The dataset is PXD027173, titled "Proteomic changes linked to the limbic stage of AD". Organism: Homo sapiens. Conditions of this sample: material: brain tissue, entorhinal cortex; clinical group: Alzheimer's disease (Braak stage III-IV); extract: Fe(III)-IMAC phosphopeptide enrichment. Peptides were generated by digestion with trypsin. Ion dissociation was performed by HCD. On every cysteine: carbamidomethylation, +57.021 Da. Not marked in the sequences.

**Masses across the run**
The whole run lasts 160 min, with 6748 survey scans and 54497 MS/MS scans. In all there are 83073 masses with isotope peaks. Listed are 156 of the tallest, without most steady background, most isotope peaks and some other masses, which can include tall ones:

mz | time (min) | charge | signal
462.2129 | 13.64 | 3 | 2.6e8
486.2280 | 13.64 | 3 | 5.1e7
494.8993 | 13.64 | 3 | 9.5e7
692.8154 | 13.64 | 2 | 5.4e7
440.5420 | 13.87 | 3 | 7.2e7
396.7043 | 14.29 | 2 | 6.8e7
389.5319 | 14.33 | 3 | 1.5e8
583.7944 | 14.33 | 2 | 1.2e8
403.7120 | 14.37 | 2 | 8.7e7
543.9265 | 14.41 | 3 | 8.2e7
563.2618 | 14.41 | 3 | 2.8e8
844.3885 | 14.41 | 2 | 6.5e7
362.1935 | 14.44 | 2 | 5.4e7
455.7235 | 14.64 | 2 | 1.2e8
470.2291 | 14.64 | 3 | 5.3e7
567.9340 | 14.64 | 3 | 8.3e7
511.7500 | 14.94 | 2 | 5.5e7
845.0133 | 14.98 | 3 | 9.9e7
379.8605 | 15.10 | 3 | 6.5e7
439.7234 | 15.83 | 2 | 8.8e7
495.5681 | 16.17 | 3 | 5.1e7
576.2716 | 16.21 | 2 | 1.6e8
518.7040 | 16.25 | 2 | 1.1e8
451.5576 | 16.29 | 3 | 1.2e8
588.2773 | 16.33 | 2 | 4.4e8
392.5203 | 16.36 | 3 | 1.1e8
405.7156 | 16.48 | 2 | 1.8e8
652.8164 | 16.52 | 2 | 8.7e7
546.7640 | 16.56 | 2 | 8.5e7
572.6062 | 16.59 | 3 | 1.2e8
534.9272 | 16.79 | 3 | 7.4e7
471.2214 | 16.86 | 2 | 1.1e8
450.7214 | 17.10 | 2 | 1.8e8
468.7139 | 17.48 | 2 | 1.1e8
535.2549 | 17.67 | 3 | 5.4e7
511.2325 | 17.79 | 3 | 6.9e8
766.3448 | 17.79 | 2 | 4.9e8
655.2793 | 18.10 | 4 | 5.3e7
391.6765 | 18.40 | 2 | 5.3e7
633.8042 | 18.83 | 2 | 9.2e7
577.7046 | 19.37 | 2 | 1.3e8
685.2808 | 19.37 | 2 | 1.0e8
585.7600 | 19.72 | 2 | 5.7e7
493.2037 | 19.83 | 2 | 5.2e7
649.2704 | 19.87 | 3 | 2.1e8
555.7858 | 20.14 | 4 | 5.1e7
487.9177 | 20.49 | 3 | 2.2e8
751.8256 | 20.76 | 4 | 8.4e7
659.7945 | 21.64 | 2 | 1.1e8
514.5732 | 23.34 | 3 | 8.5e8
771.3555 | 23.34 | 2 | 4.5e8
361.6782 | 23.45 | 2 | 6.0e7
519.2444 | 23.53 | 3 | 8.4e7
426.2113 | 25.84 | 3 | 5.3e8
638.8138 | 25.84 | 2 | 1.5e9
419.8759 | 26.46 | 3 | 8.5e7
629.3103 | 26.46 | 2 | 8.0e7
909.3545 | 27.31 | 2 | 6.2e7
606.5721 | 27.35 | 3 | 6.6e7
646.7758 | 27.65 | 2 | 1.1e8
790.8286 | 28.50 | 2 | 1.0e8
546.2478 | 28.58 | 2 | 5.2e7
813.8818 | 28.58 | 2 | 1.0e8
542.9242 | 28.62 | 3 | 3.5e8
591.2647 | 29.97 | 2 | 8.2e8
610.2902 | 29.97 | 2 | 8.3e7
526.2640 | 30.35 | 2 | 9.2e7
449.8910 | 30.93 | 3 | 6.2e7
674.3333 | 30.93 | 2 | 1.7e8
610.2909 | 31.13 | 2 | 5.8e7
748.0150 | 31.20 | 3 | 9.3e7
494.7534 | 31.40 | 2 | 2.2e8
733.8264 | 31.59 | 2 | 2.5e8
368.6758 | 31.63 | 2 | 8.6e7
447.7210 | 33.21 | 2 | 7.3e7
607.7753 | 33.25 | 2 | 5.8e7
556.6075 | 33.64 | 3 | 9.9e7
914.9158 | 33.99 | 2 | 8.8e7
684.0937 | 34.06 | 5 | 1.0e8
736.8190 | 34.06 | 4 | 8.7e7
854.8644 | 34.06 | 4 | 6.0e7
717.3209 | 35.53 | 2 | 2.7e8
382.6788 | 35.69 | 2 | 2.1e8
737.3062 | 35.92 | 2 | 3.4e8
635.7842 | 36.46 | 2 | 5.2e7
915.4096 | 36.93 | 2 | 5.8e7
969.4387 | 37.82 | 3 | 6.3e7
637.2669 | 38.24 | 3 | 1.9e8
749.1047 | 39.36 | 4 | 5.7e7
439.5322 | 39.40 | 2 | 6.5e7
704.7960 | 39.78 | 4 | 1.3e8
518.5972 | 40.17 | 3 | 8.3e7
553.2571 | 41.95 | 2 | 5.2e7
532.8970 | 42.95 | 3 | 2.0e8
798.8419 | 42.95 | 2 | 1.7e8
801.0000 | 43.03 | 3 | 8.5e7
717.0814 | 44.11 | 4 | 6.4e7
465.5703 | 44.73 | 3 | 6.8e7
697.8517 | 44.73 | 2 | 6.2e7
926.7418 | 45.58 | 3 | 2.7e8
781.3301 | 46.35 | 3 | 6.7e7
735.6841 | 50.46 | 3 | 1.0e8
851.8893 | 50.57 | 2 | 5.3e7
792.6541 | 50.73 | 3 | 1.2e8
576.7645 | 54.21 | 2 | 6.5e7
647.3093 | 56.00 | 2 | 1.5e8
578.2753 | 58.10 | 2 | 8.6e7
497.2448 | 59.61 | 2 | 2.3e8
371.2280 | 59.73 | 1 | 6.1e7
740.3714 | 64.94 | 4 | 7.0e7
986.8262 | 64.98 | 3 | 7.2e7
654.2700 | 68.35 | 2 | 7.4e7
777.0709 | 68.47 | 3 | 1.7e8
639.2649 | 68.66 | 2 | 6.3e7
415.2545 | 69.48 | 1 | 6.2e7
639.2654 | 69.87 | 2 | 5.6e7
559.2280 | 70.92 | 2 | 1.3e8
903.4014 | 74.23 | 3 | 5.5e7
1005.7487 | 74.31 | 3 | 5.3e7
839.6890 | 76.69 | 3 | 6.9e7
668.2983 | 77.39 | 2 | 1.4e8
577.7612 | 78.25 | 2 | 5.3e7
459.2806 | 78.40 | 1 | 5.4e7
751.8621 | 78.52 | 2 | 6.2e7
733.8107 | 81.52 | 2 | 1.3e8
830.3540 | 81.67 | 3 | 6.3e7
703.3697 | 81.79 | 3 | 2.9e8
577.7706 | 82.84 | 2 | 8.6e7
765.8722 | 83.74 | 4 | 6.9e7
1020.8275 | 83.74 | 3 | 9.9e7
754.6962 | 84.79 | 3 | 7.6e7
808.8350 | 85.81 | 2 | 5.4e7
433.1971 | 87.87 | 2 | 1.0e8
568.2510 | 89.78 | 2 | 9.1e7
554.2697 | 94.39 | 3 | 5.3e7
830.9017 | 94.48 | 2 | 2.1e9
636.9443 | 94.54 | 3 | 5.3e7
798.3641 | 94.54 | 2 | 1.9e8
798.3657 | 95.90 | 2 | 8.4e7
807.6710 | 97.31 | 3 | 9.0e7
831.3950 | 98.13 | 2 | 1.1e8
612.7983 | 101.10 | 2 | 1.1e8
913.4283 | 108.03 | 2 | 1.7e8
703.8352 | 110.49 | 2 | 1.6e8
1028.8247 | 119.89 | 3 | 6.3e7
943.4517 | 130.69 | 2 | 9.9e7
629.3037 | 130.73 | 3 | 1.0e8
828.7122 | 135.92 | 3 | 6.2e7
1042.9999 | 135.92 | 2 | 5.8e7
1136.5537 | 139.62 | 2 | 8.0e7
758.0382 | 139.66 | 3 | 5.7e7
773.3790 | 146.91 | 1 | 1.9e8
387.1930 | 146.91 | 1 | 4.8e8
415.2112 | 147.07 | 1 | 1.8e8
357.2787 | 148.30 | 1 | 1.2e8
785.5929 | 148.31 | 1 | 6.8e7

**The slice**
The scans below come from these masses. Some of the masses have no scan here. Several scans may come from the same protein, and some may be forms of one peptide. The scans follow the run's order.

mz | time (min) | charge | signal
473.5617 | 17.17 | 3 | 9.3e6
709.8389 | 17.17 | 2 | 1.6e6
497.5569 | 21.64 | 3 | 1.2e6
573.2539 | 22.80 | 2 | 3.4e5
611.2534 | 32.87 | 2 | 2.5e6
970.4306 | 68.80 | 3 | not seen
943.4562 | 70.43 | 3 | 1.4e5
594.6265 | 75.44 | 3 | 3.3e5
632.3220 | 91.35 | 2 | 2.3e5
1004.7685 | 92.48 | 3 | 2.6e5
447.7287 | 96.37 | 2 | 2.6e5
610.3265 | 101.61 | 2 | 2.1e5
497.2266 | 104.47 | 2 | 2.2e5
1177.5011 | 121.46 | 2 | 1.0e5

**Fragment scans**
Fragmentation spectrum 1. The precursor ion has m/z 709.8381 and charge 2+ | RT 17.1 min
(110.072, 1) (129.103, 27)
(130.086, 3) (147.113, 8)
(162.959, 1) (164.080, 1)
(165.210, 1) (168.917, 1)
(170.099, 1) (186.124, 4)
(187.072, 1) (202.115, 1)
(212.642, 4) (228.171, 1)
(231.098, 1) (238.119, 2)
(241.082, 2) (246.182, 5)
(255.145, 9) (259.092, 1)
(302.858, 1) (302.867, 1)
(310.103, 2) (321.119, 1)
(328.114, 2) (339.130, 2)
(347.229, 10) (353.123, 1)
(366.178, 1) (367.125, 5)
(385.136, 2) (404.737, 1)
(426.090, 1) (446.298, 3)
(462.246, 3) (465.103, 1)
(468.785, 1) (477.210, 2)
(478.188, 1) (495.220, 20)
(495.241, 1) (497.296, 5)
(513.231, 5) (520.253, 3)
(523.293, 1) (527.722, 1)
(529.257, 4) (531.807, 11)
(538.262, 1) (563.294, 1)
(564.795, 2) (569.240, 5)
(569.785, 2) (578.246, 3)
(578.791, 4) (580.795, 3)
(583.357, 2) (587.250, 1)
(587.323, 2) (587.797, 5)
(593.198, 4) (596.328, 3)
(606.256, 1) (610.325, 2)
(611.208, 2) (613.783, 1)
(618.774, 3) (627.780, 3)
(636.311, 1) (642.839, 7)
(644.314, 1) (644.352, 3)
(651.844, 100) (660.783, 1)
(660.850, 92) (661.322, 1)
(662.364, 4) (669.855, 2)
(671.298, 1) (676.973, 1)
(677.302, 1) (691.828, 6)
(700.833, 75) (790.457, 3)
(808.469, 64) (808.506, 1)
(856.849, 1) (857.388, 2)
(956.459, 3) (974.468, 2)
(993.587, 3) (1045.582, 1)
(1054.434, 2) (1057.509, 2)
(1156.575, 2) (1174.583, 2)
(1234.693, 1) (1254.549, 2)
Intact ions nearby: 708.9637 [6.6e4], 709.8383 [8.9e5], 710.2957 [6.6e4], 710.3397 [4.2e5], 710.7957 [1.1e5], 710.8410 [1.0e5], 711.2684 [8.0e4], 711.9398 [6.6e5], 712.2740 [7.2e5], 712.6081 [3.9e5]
Identified fragments: 147.113 [y(1) +K]; 246.182 [y(2) +V]; 347.229 [y(3) +T]; 446.298 [y(4) +V]; 583.357 [y(5) +H]; 808.469 [y(8) +PGA]; 404.737 [y(8)++]; 468.785 [y(9)++ +K]; 993.587 [y(10) +G]; 497.296 [y(10)++]; 580.795 [y(11)++ +S[Phospho]]; 259.092 [b(2) +EE]; 426.090 [b(3) +S[Phospho]]; 611.208 [b(5) +GK]; 587.250 [b(11)++]; 129.103 [y(1)-H2O]; 130.086 [y(1)-NH3]; 228.171 [y(2)-H2O]; 790.457 [y(8)-H2O]; 531.807 [y(11)-H3PO4++]; 596.328 [y(12)-H3PO4++]; 636.311 [y(12)-H2O++]; 241.082 [b(2)-H2O]; 328.114 [b(3)-H3PO4]; 385.136 [b(4)-H3PO4]; 465.103 [b(4)-H2O]; 513.231 [b(5)-H3PO4]; 593.198 [b(5)-H2O]; 478.188 [b(9)-H2O++]; 974.468 [b(10)-H3PO4]; 1054.434 [b(10)-H2O]; 527.722 [b(10)-H2O++]; 538.262 [b(11)-H3PO4++]; 578.246 [b(11)-H2O++]; 1174.583 [b(12)-H3PO4]; 1254.549 [b(12)-H2O]; 587.797 [b(12)-H3PO4++]; 627.780 [b(12)-H2O++]; 231.098 [a(2)]; 660.850 [p-H3PO4++]; 700.833 [p-H2O++]; 186.124 [internal-GK]; 353.123 [internal-S[Phospho]GK]; 462.246 [internal-PGAHV]; 563.294 [internal-PGAHVT]; 110.072 [immonium H]
Peptide: EES[Phospho]GKPGAHVTVK - very high
Protein: Heterogeneous nuclear ribonucleoproteins A2/B1 (HNRNPA2B1, P22626)

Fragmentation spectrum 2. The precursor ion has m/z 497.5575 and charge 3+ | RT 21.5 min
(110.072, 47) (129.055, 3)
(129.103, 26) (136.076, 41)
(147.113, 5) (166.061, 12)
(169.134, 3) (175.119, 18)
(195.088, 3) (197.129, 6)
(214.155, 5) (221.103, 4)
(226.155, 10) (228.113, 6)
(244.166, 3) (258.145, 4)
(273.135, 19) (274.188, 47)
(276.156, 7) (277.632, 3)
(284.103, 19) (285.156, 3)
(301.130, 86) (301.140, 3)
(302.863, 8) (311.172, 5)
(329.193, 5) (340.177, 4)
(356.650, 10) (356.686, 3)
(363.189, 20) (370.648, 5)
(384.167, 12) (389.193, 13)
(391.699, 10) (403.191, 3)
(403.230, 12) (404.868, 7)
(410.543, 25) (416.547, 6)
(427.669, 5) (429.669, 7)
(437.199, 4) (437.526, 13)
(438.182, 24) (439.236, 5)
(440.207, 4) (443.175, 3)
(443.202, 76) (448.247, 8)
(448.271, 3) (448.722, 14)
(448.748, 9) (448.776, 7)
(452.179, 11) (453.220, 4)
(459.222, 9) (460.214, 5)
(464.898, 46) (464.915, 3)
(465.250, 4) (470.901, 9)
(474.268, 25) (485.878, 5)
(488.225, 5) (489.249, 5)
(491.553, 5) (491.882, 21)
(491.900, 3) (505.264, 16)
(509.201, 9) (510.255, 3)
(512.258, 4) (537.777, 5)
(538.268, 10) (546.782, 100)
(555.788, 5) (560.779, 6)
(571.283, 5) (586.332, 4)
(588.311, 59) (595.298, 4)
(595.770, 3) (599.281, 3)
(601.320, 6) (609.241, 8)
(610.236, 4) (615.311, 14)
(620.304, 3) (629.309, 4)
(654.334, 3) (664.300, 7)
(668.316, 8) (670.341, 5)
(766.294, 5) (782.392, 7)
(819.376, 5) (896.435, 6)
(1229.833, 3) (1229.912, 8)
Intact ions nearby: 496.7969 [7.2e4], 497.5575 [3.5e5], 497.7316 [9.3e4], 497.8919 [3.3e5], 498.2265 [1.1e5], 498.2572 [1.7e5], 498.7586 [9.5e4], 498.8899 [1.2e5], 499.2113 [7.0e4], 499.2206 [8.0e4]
Identified fragments: 175.119 [y(1) +R]; 274.188 [y(2) +V]; 403.230 [y(3) +E]; 474.268 [y(4) +A]; 588.311 [y(5) +N]; 363.189 [y(6)++ +H]; 782.392 [y(7) +G]; 391.699 [y(7)++]; 896.435 [y(8) +N]; 448.722 [y(8)++]; 505.264 [y(9)++ +I]; 595.770 [y(10)++ +T[Phospho]]; 664.300 [y(11)++ +H]; 443.202 [y(11)+++]; 301.130 [b(2) +YH]; 766.294 [b(6)]; 452.179 [b(7)++ +H]; 509.201 [b(8)++ +N]; 609.241 [b(10)++ +AE]; 571.283 [y(5)-NH3]; 440.207 [y(8)-NH3++]; 546.782 [y(10)-H3PO4++]; 615.311 [y(11)-H3PO4++]; 384.167 [b(3)-H3PO4]; 668.316 [b(6)-H3PO4]; 403.191 [b(7)-H3PO4++]; 443.175 [b(7)-H2O++]; 460.214 [b(8)-H3PO4++]; 273.135 [a(2)]; 464.898 [p-H3PO4+++]; 491.553 [p-H2O+++]; 491.882 [p-NH3+++]; 195.088 [internal-GH]; 285.156 [internal-ING]; 110.072 [immonium H]; 136.076 [immonium Y]
Peptide: YHT[Phospho]INGHNAEVR - very high
Protein: Heterogeneous nuclear ribonucleoproteins A2/B1 (HNRNPA2B1, P22626)

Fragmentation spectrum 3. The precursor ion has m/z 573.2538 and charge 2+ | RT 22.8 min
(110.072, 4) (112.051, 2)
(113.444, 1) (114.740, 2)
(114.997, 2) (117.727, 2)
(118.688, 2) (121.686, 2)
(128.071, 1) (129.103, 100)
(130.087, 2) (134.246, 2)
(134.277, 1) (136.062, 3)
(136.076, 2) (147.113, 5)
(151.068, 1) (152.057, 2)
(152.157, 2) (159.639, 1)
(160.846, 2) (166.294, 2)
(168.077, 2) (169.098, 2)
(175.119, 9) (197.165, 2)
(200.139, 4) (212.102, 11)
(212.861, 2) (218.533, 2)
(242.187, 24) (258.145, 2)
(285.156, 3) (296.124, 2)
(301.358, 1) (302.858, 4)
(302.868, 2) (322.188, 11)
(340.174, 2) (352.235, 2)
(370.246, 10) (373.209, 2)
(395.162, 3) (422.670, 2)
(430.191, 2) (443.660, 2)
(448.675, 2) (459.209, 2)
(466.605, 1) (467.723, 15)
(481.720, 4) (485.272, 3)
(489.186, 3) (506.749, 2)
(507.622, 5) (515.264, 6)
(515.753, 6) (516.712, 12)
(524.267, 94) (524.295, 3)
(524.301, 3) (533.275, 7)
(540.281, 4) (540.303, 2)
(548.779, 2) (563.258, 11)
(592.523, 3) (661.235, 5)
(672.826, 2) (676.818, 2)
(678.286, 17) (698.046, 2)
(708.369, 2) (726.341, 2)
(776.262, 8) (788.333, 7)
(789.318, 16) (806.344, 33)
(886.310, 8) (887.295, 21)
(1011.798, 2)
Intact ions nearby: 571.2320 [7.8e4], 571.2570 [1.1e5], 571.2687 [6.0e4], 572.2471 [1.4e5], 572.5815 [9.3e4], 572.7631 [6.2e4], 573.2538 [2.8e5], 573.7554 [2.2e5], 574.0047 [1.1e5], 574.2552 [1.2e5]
Identified fragments: 175.119 [y(1) +R]; 322.188 [y(2) +F]; 489.186 [y(3) +S[Phospho]]; 661.235 [y(5) +GD]; 776.262 [y(6) +D]; 516.712 [y(8)++ +KQ]; 242.187 [b(2) +LK]; 370.246 [b(3) +Q]; 485.272 [b(4) +D]; 563.258 [y(5)-H3PO4]; 678.286 [y(6)-H3PO4]; 806.344 [y(7)-H3PO4]; 886.310 [y(7)-H2O]; 887.295 [y(7)-NH3]; 443.660 [y(7)-H2O++]; 467.723 [y(8)-H3PO4++]; 352.235 [b(3)-H2O]; 726.341 [b(7)-H3PO4]; 524.267 [p-H3PO4++]
Peptide: LKQDGDS[Phospho]FR - very high
Protein: Cytoplasmic dynein 1 heavy chain 1 (DYNC1H1, Q14204)

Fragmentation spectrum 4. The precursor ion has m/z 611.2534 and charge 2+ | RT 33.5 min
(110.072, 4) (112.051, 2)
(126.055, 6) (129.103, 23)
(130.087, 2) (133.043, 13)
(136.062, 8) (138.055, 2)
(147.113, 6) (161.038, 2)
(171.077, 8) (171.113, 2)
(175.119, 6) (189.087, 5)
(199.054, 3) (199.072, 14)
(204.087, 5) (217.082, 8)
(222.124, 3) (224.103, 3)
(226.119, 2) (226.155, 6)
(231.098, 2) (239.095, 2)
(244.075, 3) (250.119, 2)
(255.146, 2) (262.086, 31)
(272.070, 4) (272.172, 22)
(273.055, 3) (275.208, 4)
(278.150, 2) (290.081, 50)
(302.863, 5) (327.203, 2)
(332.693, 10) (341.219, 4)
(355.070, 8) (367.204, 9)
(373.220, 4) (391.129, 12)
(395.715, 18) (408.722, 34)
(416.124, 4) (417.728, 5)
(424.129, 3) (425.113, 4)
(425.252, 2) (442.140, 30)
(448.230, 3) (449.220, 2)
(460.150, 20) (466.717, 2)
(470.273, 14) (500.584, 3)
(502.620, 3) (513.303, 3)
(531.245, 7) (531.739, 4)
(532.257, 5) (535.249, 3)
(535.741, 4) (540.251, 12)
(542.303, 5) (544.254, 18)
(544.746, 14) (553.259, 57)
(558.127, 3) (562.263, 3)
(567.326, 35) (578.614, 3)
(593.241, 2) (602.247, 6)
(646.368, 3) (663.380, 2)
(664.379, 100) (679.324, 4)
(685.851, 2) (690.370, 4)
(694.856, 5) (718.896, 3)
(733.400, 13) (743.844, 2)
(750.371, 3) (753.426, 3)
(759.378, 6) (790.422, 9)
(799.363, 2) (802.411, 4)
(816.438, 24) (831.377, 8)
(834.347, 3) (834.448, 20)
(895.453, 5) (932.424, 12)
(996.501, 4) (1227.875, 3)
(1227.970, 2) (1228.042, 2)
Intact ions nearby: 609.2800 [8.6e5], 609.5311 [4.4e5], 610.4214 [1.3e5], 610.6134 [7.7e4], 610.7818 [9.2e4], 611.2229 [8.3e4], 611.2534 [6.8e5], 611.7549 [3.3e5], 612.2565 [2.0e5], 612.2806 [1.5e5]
Identified fragments: 175.119 [y(1) +R]; 272.172 [y(2) +P]; 373.220 [y(3) +T]; 470.273 [y(4) +P]; 567.326 [y(5) +P]; 664.379 [y(6) +P]; 332.693 [y(6)++]; 831.377 [y(7) +S[Phospho]]; 932.424 [y(8) +T]; 466.717 [y(8)++]; 290.081 [b(2) +CE]; 391.129 [b(3) +T]; 558.127 [b(4) +S[Phospho]]; 255.146 [y(2)-NH3]; 646.368 [y(6)-H2O]; 733.400 [y(7)-H3PO4]; 367.204 [y(7)-H3PO4++]; 834.448 [y(8)-H3PO4]; 417.728 [y(8)-H3PO4++]; 272.070 [b(2)-H2O]; 460.150 [b(4)-H3PO4]; 133.043 [a(1)]; 262.086 [a(2)]; 562.263 [p-H3PO4++]; 602.247 [p-H2O++]; 231.098 [internal-ET]
Peptide: CETS[Phospho]PPPTPR - very high
Protein: Liprin-alpha-2 (PPFIA2, O75334)

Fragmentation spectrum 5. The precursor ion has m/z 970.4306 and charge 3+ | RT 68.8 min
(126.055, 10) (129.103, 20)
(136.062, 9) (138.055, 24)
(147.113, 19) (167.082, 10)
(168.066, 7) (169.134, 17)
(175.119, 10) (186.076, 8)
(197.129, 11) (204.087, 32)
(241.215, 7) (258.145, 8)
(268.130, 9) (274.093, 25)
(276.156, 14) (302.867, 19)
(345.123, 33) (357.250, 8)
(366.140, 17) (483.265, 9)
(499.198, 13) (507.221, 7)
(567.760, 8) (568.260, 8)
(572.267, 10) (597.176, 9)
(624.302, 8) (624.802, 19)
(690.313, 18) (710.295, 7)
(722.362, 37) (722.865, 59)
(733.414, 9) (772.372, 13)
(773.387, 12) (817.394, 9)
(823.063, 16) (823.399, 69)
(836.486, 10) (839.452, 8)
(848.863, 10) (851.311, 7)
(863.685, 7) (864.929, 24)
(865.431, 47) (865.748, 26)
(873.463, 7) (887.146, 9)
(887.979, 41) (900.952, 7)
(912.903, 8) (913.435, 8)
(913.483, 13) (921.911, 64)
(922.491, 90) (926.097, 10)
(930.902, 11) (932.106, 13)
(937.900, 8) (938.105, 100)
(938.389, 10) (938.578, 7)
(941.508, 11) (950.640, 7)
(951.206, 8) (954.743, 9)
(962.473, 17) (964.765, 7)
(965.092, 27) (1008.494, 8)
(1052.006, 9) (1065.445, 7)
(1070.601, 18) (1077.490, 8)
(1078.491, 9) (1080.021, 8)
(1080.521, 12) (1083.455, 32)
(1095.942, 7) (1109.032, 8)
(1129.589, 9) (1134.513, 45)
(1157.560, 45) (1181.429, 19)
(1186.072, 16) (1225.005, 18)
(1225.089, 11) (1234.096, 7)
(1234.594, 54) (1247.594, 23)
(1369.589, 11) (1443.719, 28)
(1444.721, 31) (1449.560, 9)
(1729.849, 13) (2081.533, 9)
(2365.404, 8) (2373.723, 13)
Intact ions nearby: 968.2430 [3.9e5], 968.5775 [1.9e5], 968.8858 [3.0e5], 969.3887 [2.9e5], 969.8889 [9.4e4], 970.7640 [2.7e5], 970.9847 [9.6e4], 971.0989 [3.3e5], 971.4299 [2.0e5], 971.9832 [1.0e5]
Identified fragments: no ion series assigned
Peptide: no reliable match

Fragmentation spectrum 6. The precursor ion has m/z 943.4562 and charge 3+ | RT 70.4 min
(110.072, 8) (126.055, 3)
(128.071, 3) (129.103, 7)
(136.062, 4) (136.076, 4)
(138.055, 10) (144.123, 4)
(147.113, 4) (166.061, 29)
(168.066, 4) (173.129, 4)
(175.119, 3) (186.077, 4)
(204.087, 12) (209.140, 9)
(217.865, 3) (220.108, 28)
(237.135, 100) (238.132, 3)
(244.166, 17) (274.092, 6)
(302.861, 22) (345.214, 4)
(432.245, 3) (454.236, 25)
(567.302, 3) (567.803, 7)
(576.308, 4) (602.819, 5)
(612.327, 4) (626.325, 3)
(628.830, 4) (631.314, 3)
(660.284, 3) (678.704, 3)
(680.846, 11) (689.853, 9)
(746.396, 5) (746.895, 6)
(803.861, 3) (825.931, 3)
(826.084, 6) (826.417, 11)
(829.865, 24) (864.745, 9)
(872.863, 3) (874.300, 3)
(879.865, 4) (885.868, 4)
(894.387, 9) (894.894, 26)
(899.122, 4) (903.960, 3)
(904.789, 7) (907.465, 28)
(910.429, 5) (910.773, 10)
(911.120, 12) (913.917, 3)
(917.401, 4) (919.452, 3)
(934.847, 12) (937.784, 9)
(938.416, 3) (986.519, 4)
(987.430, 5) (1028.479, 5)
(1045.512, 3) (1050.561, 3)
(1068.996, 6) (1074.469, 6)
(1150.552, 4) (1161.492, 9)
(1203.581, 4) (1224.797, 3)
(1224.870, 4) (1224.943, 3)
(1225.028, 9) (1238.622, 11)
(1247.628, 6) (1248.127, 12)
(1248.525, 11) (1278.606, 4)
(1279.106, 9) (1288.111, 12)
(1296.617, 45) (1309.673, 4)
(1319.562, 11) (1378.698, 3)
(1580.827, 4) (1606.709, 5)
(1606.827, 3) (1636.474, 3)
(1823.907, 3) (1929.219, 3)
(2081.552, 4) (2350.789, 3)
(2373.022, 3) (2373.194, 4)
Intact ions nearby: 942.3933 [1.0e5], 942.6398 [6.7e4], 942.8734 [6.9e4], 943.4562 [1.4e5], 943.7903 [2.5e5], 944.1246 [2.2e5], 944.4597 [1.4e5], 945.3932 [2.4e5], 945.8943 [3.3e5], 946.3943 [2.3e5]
Identified fragments: 147.113 [y(1) +K]; 244.166 [y(2) +P]; 345.214 [y(3) +T]; 432.245 [y(4) +S]; 626.325 [y(6) +GH]; 907.465 [y(9) +PPS]; 454.236 [y(9)++]; 1074.469 [y(10) +S[Phospho]]; 1161.492 [y(11) +S]; 1248.525 [y(12) +S]; 1319.562 [y(13) +A]; 660.284 [y(13)++]; 1606.709 [y(16) +SSL]; 803.861 [y(16)++]; 1068.996 [y(22)++]; 1296.617 [y(27)++]; 864.745 [y(27)+++]; 910.429 [y(28)+++ +H]; 237.135 [b(2) +VH]; 1050.561 [b(11)]; 576.308 [b(12)++ +T]; 1309.673 [b(14) +AS]; 1580.827 [b(17) +SLA]; 129.103 [y(1)-H2O]; 1150.552 [y(12)-H3PO4]; 1247.628 [y(27)-H3PO4++]; 1288.111 [y(27)-NH3++]; 567.302 [b(12)-H2O++]; 602.819 [b(13)-H2O++]; 1378.698 [b(15)-H2O]; 689.853 [b(15)-H2O++]; 746.396 [b(16)-H2O++]; 1823.907 [b(20)-H3PO4]; 209.140 [a(2)]; 937.784 [p-NH3+++]; 110.072 [immonium H]; 746.895 [b(16)-H2O++ isotope]; 1248.127 [y(27)-H3PO4++ isotope]
Peptide: VHPGTSITASVTASSLASSS[Phospho]PPSGHSTPK - high
Protein: Liprin-alpha-2 (PPFIA2, O75334)

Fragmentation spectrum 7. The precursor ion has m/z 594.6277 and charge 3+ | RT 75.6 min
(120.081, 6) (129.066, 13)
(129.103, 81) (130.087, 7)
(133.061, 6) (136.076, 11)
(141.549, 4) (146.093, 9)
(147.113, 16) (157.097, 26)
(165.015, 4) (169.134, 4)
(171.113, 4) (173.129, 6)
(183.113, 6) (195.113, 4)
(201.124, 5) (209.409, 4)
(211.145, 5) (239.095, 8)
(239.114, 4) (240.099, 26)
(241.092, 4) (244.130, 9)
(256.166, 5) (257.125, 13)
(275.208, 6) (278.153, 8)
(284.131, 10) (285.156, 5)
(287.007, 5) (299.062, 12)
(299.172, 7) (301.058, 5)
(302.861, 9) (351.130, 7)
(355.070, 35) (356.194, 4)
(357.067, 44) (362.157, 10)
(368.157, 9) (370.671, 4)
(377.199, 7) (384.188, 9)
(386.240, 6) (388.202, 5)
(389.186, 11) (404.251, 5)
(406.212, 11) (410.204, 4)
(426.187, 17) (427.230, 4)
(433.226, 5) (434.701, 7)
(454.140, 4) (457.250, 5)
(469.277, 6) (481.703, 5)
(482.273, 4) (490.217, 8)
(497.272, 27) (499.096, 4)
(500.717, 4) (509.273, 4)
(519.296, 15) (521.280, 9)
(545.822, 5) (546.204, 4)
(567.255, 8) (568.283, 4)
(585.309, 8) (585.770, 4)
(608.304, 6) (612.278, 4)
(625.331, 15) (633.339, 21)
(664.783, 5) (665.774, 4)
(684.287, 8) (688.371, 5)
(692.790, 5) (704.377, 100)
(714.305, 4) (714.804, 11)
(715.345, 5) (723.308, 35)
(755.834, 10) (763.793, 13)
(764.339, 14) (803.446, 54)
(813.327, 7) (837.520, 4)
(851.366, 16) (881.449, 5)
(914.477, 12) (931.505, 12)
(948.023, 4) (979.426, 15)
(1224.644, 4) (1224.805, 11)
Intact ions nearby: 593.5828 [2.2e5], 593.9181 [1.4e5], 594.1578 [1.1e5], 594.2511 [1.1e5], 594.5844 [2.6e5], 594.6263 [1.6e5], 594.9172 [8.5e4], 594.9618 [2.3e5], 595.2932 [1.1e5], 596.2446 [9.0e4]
Identified fragments: 147.113 [y(1) +K]; 278.153 [y(2) +M]; 406.212 [y(3) +Q]; 519.296 [y(4) +L]; 633.339 [y(5) +N]; 704.377 [y(6) +A]; 803.446 [y(7) +V]; 931.505 [y(8) +Q]; 244.130 [b(2) +KD]; 723.308 [b(6)]; 362.157 [b(6)++]; 851.366 [b(7) +Q]; 426.187 [b(7)++]; 979.426 [b(8) +Q]; 490.217 [b(8)++]; 129.103 [y(1)-H2O]; 130.087 [y(1)-NH3]; 388.202 [y(3)-H2O]; 389.186 [y(3)-NH3]; 914.477 [y(8)-NH3]; 384.188 [b(4)-H3PO4]; 497.272 [b(5)-H3PO4]; 625.331 [b(6)-H3PO4]; 377.199 [b(7)-H3PO4++]; 881.449 [b(8)-H3PO4]; 481.703 [b(8)-NH3++]; 171.113 [internal-VA]; 257.125 [internal-QQ]; 285.156 [internal-VAN]; 299.172 [internal-QVA]; 356.194 [internal-QQV]; 427.230 [internal-QQVA]
Peptide: KDS[Phospho]AIQQQVANLQMK - very high
Protein: Cytoplasmic dynein 1 heavy chain 1 (DYNC1H1, Q14204)

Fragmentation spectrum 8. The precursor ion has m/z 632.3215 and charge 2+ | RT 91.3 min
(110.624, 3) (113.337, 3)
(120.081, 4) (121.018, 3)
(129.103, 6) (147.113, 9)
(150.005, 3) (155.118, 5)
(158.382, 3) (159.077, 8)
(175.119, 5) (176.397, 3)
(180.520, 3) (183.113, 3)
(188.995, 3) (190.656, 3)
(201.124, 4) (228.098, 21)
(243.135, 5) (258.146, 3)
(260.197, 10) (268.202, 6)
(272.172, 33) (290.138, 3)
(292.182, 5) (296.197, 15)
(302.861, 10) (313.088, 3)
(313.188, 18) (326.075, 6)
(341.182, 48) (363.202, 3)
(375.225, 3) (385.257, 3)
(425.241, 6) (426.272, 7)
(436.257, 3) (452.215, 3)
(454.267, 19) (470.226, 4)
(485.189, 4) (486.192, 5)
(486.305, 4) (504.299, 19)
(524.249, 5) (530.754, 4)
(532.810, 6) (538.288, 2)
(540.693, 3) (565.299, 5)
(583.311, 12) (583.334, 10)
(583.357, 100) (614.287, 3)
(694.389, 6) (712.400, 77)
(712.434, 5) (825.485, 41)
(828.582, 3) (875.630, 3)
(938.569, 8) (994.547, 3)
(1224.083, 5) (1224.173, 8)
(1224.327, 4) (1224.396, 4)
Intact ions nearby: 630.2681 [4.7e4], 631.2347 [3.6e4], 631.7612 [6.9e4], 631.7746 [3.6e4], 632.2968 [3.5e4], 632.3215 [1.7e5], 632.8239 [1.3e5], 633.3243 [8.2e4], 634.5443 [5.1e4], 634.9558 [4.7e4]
Identified fragments: 175.119 [y(1) +R]; 272.172 [y(2) +P]; 385.257 [y(3) +I]; 486.305 [y(4) +T]; 583.357 [y(5) +P]; 292.182 [y(5)++]; 712.400 [y(6) +E]; 825.485 [y(7) +I]; 938.569 [y(8) +L]; 159.077 [b(2) +TG]; 326.075 [b(3) +S[Phospho]]; 694.389 [y(6)-H2O]; 504.299 [y(9)-H3PO4++]; 532.810 [y(10)-H3PO4++]; 228.098 [b(3)-H3PO4]; 341.182 [b(4)-H3PO4]; 454.267 [b(5)-H3PO4]; 583.311 [b(6)-H3PO4]; 583.334 [p-H3PO4++]; 243.135 [internal-IE]
Peptide: TGS[Phospho]LIEPTIPR - very high
Protein: Liprin-alpha-2 (PPFIA2, O75334)

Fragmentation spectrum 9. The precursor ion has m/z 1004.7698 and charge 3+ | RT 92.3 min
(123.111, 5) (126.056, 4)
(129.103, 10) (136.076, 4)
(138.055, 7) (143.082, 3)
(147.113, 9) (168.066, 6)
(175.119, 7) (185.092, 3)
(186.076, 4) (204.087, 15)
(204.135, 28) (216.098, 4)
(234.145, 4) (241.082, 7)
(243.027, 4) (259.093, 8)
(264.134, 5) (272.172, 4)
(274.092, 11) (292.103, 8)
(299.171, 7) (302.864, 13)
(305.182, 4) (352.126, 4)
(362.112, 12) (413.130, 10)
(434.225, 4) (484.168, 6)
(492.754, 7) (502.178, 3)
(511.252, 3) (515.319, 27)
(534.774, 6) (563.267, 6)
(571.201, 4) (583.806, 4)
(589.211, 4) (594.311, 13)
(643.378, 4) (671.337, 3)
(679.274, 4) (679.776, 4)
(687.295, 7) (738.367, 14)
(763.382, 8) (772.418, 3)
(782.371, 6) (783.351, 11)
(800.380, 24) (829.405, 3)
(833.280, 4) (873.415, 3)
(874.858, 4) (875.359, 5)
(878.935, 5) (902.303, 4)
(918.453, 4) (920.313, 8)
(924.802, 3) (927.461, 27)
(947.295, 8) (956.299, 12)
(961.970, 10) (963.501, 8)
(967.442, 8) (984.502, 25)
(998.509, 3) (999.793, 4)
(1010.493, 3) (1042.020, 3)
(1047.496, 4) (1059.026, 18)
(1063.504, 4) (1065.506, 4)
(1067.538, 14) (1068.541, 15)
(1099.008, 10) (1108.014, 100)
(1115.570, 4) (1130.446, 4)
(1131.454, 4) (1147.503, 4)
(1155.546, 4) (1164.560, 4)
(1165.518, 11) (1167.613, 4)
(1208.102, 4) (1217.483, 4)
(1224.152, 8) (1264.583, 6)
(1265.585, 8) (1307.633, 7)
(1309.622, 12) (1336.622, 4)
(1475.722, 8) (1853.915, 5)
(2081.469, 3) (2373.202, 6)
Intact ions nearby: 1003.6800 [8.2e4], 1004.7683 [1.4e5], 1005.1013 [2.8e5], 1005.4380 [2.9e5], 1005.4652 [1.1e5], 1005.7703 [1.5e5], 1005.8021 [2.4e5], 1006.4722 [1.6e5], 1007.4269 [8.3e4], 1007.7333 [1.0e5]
Identified fragments: 147.113 [y(1) +K]; 204.135 [y(2) +G]; 515.319 [y(5) +PTL]; 643.378 [y(6) +Q]; 772.418 [y(7) +E]; 984.502 [y(9) +PD]; 492.754 [y(9)++]; 1165.518 [y(10) +T[Phospho]]; 1264.583 [y(11) +V]; 259.093 [b(2) +EE]; 502.178 [b(5) +GDA]; 589.211 [b(6) +S]; 833.280 [b(8) +ED]; 920.313 [b(9) +S]; 1130.446 [b(11) +PL]; 1217.483 [b(12) +S]; 129.103 [y(1)-H2O]; 1067.538 [y(10)-H3PO4]; 1147.503 [y(10)-H2O]; 583.806 [y(11)-H3PO4++]; 241.082 [b(2)-H2O]; 413.130 [b(4)-H2O]; 484.168 [b(5)-H2O]; 571.201 [b(6)-H2O]; 902.303 [b(9)-H2O]; 299.171 [internal-QAV]; 352.126 [internal-AVT[Phospho]]; 1068.541 [y(10)-H3PO4 isotope]; 1131.454 [b(11) isotope]; 1265.585 [y(11) isotope]
Peptide: EEGDASEDSPLSSASSQAVT[Phospho]PDEQPTLGK - very high
Protein: Ermin (ERMN, Q8TAM6)

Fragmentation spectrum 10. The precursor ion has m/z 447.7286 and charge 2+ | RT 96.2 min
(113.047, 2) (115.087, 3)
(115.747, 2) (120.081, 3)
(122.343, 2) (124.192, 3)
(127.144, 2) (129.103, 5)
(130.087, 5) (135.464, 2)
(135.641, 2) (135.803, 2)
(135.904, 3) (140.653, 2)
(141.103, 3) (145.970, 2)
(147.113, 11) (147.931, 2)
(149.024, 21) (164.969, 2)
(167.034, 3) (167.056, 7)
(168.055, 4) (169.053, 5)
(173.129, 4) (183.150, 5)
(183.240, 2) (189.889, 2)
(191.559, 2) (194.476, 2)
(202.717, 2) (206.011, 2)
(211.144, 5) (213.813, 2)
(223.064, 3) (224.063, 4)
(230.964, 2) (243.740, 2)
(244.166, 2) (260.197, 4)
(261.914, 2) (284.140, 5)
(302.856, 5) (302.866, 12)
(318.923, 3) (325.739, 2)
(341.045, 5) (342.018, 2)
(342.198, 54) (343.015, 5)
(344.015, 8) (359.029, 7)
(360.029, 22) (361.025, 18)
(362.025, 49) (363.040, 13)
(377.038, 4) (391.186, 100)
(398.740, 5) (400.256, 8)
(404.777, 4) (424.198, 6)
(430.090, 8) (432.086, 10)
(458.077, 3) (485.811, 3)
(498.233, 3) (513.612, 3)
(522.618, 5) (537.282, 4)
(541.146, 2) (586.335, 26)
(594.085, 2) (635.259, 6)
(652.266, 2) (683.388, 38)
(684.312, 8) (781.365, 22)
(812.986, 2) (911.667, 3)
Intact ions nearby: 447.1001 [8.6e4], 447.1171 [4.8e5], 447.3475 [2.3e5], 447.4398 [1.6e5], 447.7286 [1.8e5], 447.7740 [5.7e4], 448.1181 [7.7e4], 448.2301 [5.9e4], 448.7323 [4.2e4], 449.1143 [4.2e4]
Identified fragments: 147.113 [y(1) +K]; 260.197 [y(2) +L]; 498.233 [y(4) +S[Phospho]A]; 684.312 [y(5) +W]; 781.365 [y(6) +P]; 391.186 [y(6)++]; 211.144 [b(2) +IP]; 635.259 [b(5) +WS[Phospho]A]; 129.103 [y(1)-H2O]; 130.087 [y(1)-NH3]; 400.256 [y(4)-H3PO4]; 586.335 [y(5)-H3PO4]; 683.388 [y(6)-H3PO4]; 342.198 [y(6)-H3PO4++]; 537.282 [b(5)-H3PO4]; 183.150 [a(2)]; 398.740 [p-H3PO4++]; 284.140 [internal-PW]
Peptide: IPWS[Phospho]ALK - very high
Protein: Cytoplasmic dynein 1 heavy chain 1 (DYNC1H1, Q14204)

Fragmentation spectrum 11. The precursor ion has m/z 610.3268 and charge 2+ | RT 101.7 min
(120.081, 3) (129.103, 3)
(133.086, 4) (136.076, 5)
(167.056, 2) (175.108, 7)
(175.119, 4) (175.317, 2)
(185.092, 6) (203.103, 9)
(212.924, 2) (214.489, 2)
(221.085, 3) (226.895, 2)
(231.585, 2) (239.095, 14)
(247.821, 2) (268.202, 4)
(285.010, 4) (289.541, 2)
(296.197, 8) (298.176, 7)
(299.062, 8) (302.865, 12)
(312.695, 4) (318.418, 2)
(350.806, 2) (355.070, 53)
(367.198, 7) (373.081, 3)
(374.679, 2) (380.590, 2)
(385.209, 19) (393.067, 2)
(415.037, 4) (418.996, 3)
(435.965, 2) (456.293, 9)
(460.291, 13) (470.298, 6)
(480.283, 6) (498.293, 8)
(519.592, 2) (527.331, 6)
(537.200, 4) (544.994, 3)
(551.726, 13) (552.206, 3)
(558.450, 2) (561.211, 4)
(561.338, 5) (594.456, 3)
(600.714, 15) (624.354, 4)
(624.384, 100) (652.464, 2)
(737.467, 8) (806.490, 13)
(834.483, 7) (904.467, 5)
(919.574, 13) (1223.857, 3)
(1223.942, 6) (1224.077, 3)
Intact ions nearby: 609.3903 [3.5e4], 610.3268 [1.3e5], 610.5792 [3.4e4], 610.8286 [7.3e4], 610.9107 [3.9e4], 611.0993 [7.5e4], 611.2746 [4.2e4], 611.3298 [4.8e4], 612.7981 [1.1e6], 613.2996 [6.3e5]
Identified fragments: 175.119 [y(1) +R]; 456.293 [y(4) +PAI]; 527.331 [y(5) +A]; 624.384 [y(6) +P]; 312.695 [y(6)++]; 737.467 [y(7) +L]; 904.467 [y(8) +S[Phospho]]; 203.103 [b(2) +TT]; 806.490 [y(8)-H3PO4]; 919.574 [y(9)-H3PO4]; 460.291 [y(9)-H3PO4++]; 185.092 [b(2)-H2O]; 298.176 [b(3)-H2O]; 385.209 [b(4)-H3PO4]; 498.293 [b(5)-H3PO4]; 175.108 [a(2)]; 561.338 [p-H3PO4++]
Peptide: TTLS[Phospho]LPAPAIR - very high
Protein: Phospholipid phosphatase 3 (PLPP3, O14495)

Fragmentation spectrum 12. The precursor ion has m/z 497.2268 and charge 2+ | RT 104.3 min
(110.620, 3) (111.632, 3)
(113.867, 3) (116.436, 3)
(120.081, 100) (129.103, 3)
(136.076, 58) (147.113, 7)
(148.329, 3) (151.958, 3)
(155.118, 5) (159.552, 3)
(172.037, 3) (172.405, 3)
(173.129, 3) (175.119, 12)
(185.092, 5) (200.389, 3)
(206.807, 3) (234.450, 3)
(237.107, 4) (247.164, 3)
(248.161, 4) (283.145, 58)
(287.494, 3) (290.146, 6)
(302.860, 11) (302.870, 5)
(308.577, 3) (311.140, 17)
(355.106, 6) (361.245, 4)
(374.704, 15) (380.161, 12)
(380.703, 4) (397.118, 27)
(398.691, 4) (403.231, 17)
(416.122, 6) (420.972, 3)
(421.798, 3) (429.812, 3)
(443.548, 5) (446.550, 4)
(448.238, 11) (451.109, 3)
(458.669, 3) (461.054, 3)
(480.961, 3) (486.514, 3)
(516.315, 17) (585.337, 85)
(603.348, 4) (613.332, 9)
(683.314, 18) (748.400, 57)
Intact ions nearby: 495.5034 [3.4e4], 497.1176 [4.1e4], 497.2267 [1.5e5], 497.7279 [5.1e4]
Identified fragments: 175.119 [y(1) +R]; 290.146 [y(2) +D]; 403.231 [y(3) +L]; 516.315 [y(4) +L]; 683.314 [y(5) +S[Phospho]]; 311.140 [b(2) +FY]; 585.337 [y(5)-H3PO4]; 748.400 [y(6)-H3PO4]; 374.704 [y(6)-H3PO4++]; 380.161 [b(3)-H3PO4]; 283.145 [a(2)]; 448.238 [p-H3PO4++]; 120.081 [immonium F]; 136.076 [immonium Y]
Peptide: FYS[Phospho]LLDR - very high
Protein: Oligophrenin-1 (OPHN1, O60890)

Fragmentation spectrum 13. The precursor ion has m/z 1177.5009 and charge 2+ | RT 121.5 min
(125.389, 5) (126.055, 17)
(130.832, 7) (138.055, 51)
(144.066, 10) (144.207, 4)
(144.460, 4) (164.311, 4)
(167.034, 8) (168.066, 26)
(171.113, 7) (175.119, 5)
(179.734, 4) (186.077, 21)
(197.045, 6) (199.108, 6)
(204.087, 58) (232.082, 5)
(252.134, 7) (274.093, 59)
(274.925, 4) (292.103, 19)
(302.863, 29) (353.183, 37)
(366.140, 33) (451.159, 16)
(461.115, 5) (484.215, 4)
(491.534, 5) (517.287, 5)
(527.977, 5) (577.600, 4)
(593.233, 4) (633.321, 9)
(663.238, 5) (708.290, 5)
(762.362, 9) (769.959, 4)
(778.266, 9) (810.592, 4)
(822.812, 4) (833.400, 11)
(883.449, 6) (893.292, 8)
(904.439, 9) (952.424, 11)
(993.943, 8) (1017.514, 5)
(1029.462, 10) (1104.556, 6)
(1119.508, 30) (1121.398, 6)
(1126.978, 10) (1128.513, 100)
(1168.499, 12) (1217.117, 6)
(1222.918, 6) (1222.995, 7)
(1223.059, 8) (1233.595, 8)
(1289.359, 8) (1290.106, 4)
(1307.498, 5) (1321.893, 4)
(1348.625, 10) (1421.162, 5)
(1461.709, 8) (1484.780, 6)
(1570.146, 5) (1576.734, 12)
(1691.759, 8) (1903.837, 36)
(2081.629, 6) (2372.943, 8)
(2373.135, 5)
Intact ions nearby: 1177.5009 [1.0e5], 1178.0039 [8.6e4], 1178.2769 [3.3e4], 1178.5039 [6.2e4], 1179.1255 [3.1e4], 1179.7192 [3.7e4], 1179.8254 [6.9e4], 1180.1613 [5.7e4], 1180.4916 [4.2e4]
Identified fragments: 175.119 [y(1) +R]; 633.321 [y(5)]; 762.362 [y(6) +E]; 833.400 [y(7) +A]; 904.439 [y(8) +A]; 1017.514 [y(9) +L]; 1104.556 [y(10) +S]; 1233.595 [y(11) +E]; 1348.625 [y(12) +D]; 1461.709 [y(13) +L]; 1576.734 [y(14) +D]; 1691.759 [y(15) +D]; 1903.837 [y(17) +PD]; 952.424 [y(17)++]; 1126.978 [y(20)++ +PAT[Phospho]]; 199.108 [b(2) +TP]; 451.159 [b(4) +AT[Phospho]]; 663.238 [b(6) +PD]; 778.266 [b(7) +D]; 893.292 [b(8) +D]; 1121.398 [b(10) +LD]; 993.943 [y(18)-H3PO4++]; 1029.462 [y(19)-H3PO4++]; 252.134 [b(3)-H2O]; 353.183 [b(4)-H3PO4]; 171.113 [a(2)]; 1128.513 [p-H3PO4++]; 1168.499 [p-H2O++]
Peptide: TPAT[Phospho]PDDDLDESLAAEESELR - very high
Protein: Janus kinase and microtubule-interacting protein 2 (JAKMIP2, Q96AA8)

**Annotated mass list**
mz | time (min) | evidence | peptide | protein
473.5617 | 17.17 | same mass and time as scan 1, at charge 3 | EES[Phospho]GKPGAHVTVK | HNRNPA2B1
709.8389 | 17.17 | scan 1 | EES[Phospho]GKPGAHVTVK | HNRNPA2B1
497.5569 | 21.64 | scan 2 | YHT[Phospho]INGHNAEVR | HNRNPA2B1
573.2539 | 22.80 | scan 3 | LKQDGDS[Phospho]FR | DYNC1H1
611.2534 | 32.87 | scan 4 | CETS[Phospho]PPPTPR | PPFIA2
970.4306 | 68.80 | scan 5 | not assigned | -
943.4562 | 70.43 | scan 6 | VHPGTSITASVTASSLASSS[Phospho]PPSGHSTPK | PPFIA2
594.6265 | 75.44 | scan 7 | KDS[Phospho]AIQQQVANLQMK | DYNC1H1
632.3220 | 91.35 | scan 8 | TGS[Phospho]LIEPTIPR | PPFIA2
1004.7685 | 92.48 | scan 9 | EEGDASEDSPLSSASSQAVT[Phospho]PDEQPTLGK | ERMN
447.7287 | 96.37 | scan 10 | IPWS[Phospho]ALK | DYNC1H1
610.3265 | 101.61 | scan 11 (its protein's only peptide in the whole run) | TTLS[Phospho]LPAPAIR | PLPP3 (rests on one peptide)
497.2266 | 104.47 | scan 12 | FYS[Phospho]LLDR | OPHN1
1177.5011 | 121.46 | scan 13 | TPAT[Phospho]PDDDLDESLAAEESELR | JAKMIP2

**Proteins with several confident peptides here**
- Scans 1 and 2: 2 peptides of Heterogeneous nuclear ribonucleoproteins A2/B1 (HNRNPA2B1, P22626). These scans cover residues 100-112 and 174-185 of its 353 residues.
- Scans 3, 7 and 10: 3 peptides of Cytoplasmic dynein 1 heavy chain 1 (DYNC1H1, Q14204). These scans cover residues 682-690, 1228-1242 and 4238-4244 of its 4646 residues.
- Scans 4, 6 and 8: 3 peptides of Liprin-alpha-2 (PPFIA2, O75334). These scans cover residues 536-546, 698-726 and 771-780 of its 1257 residues.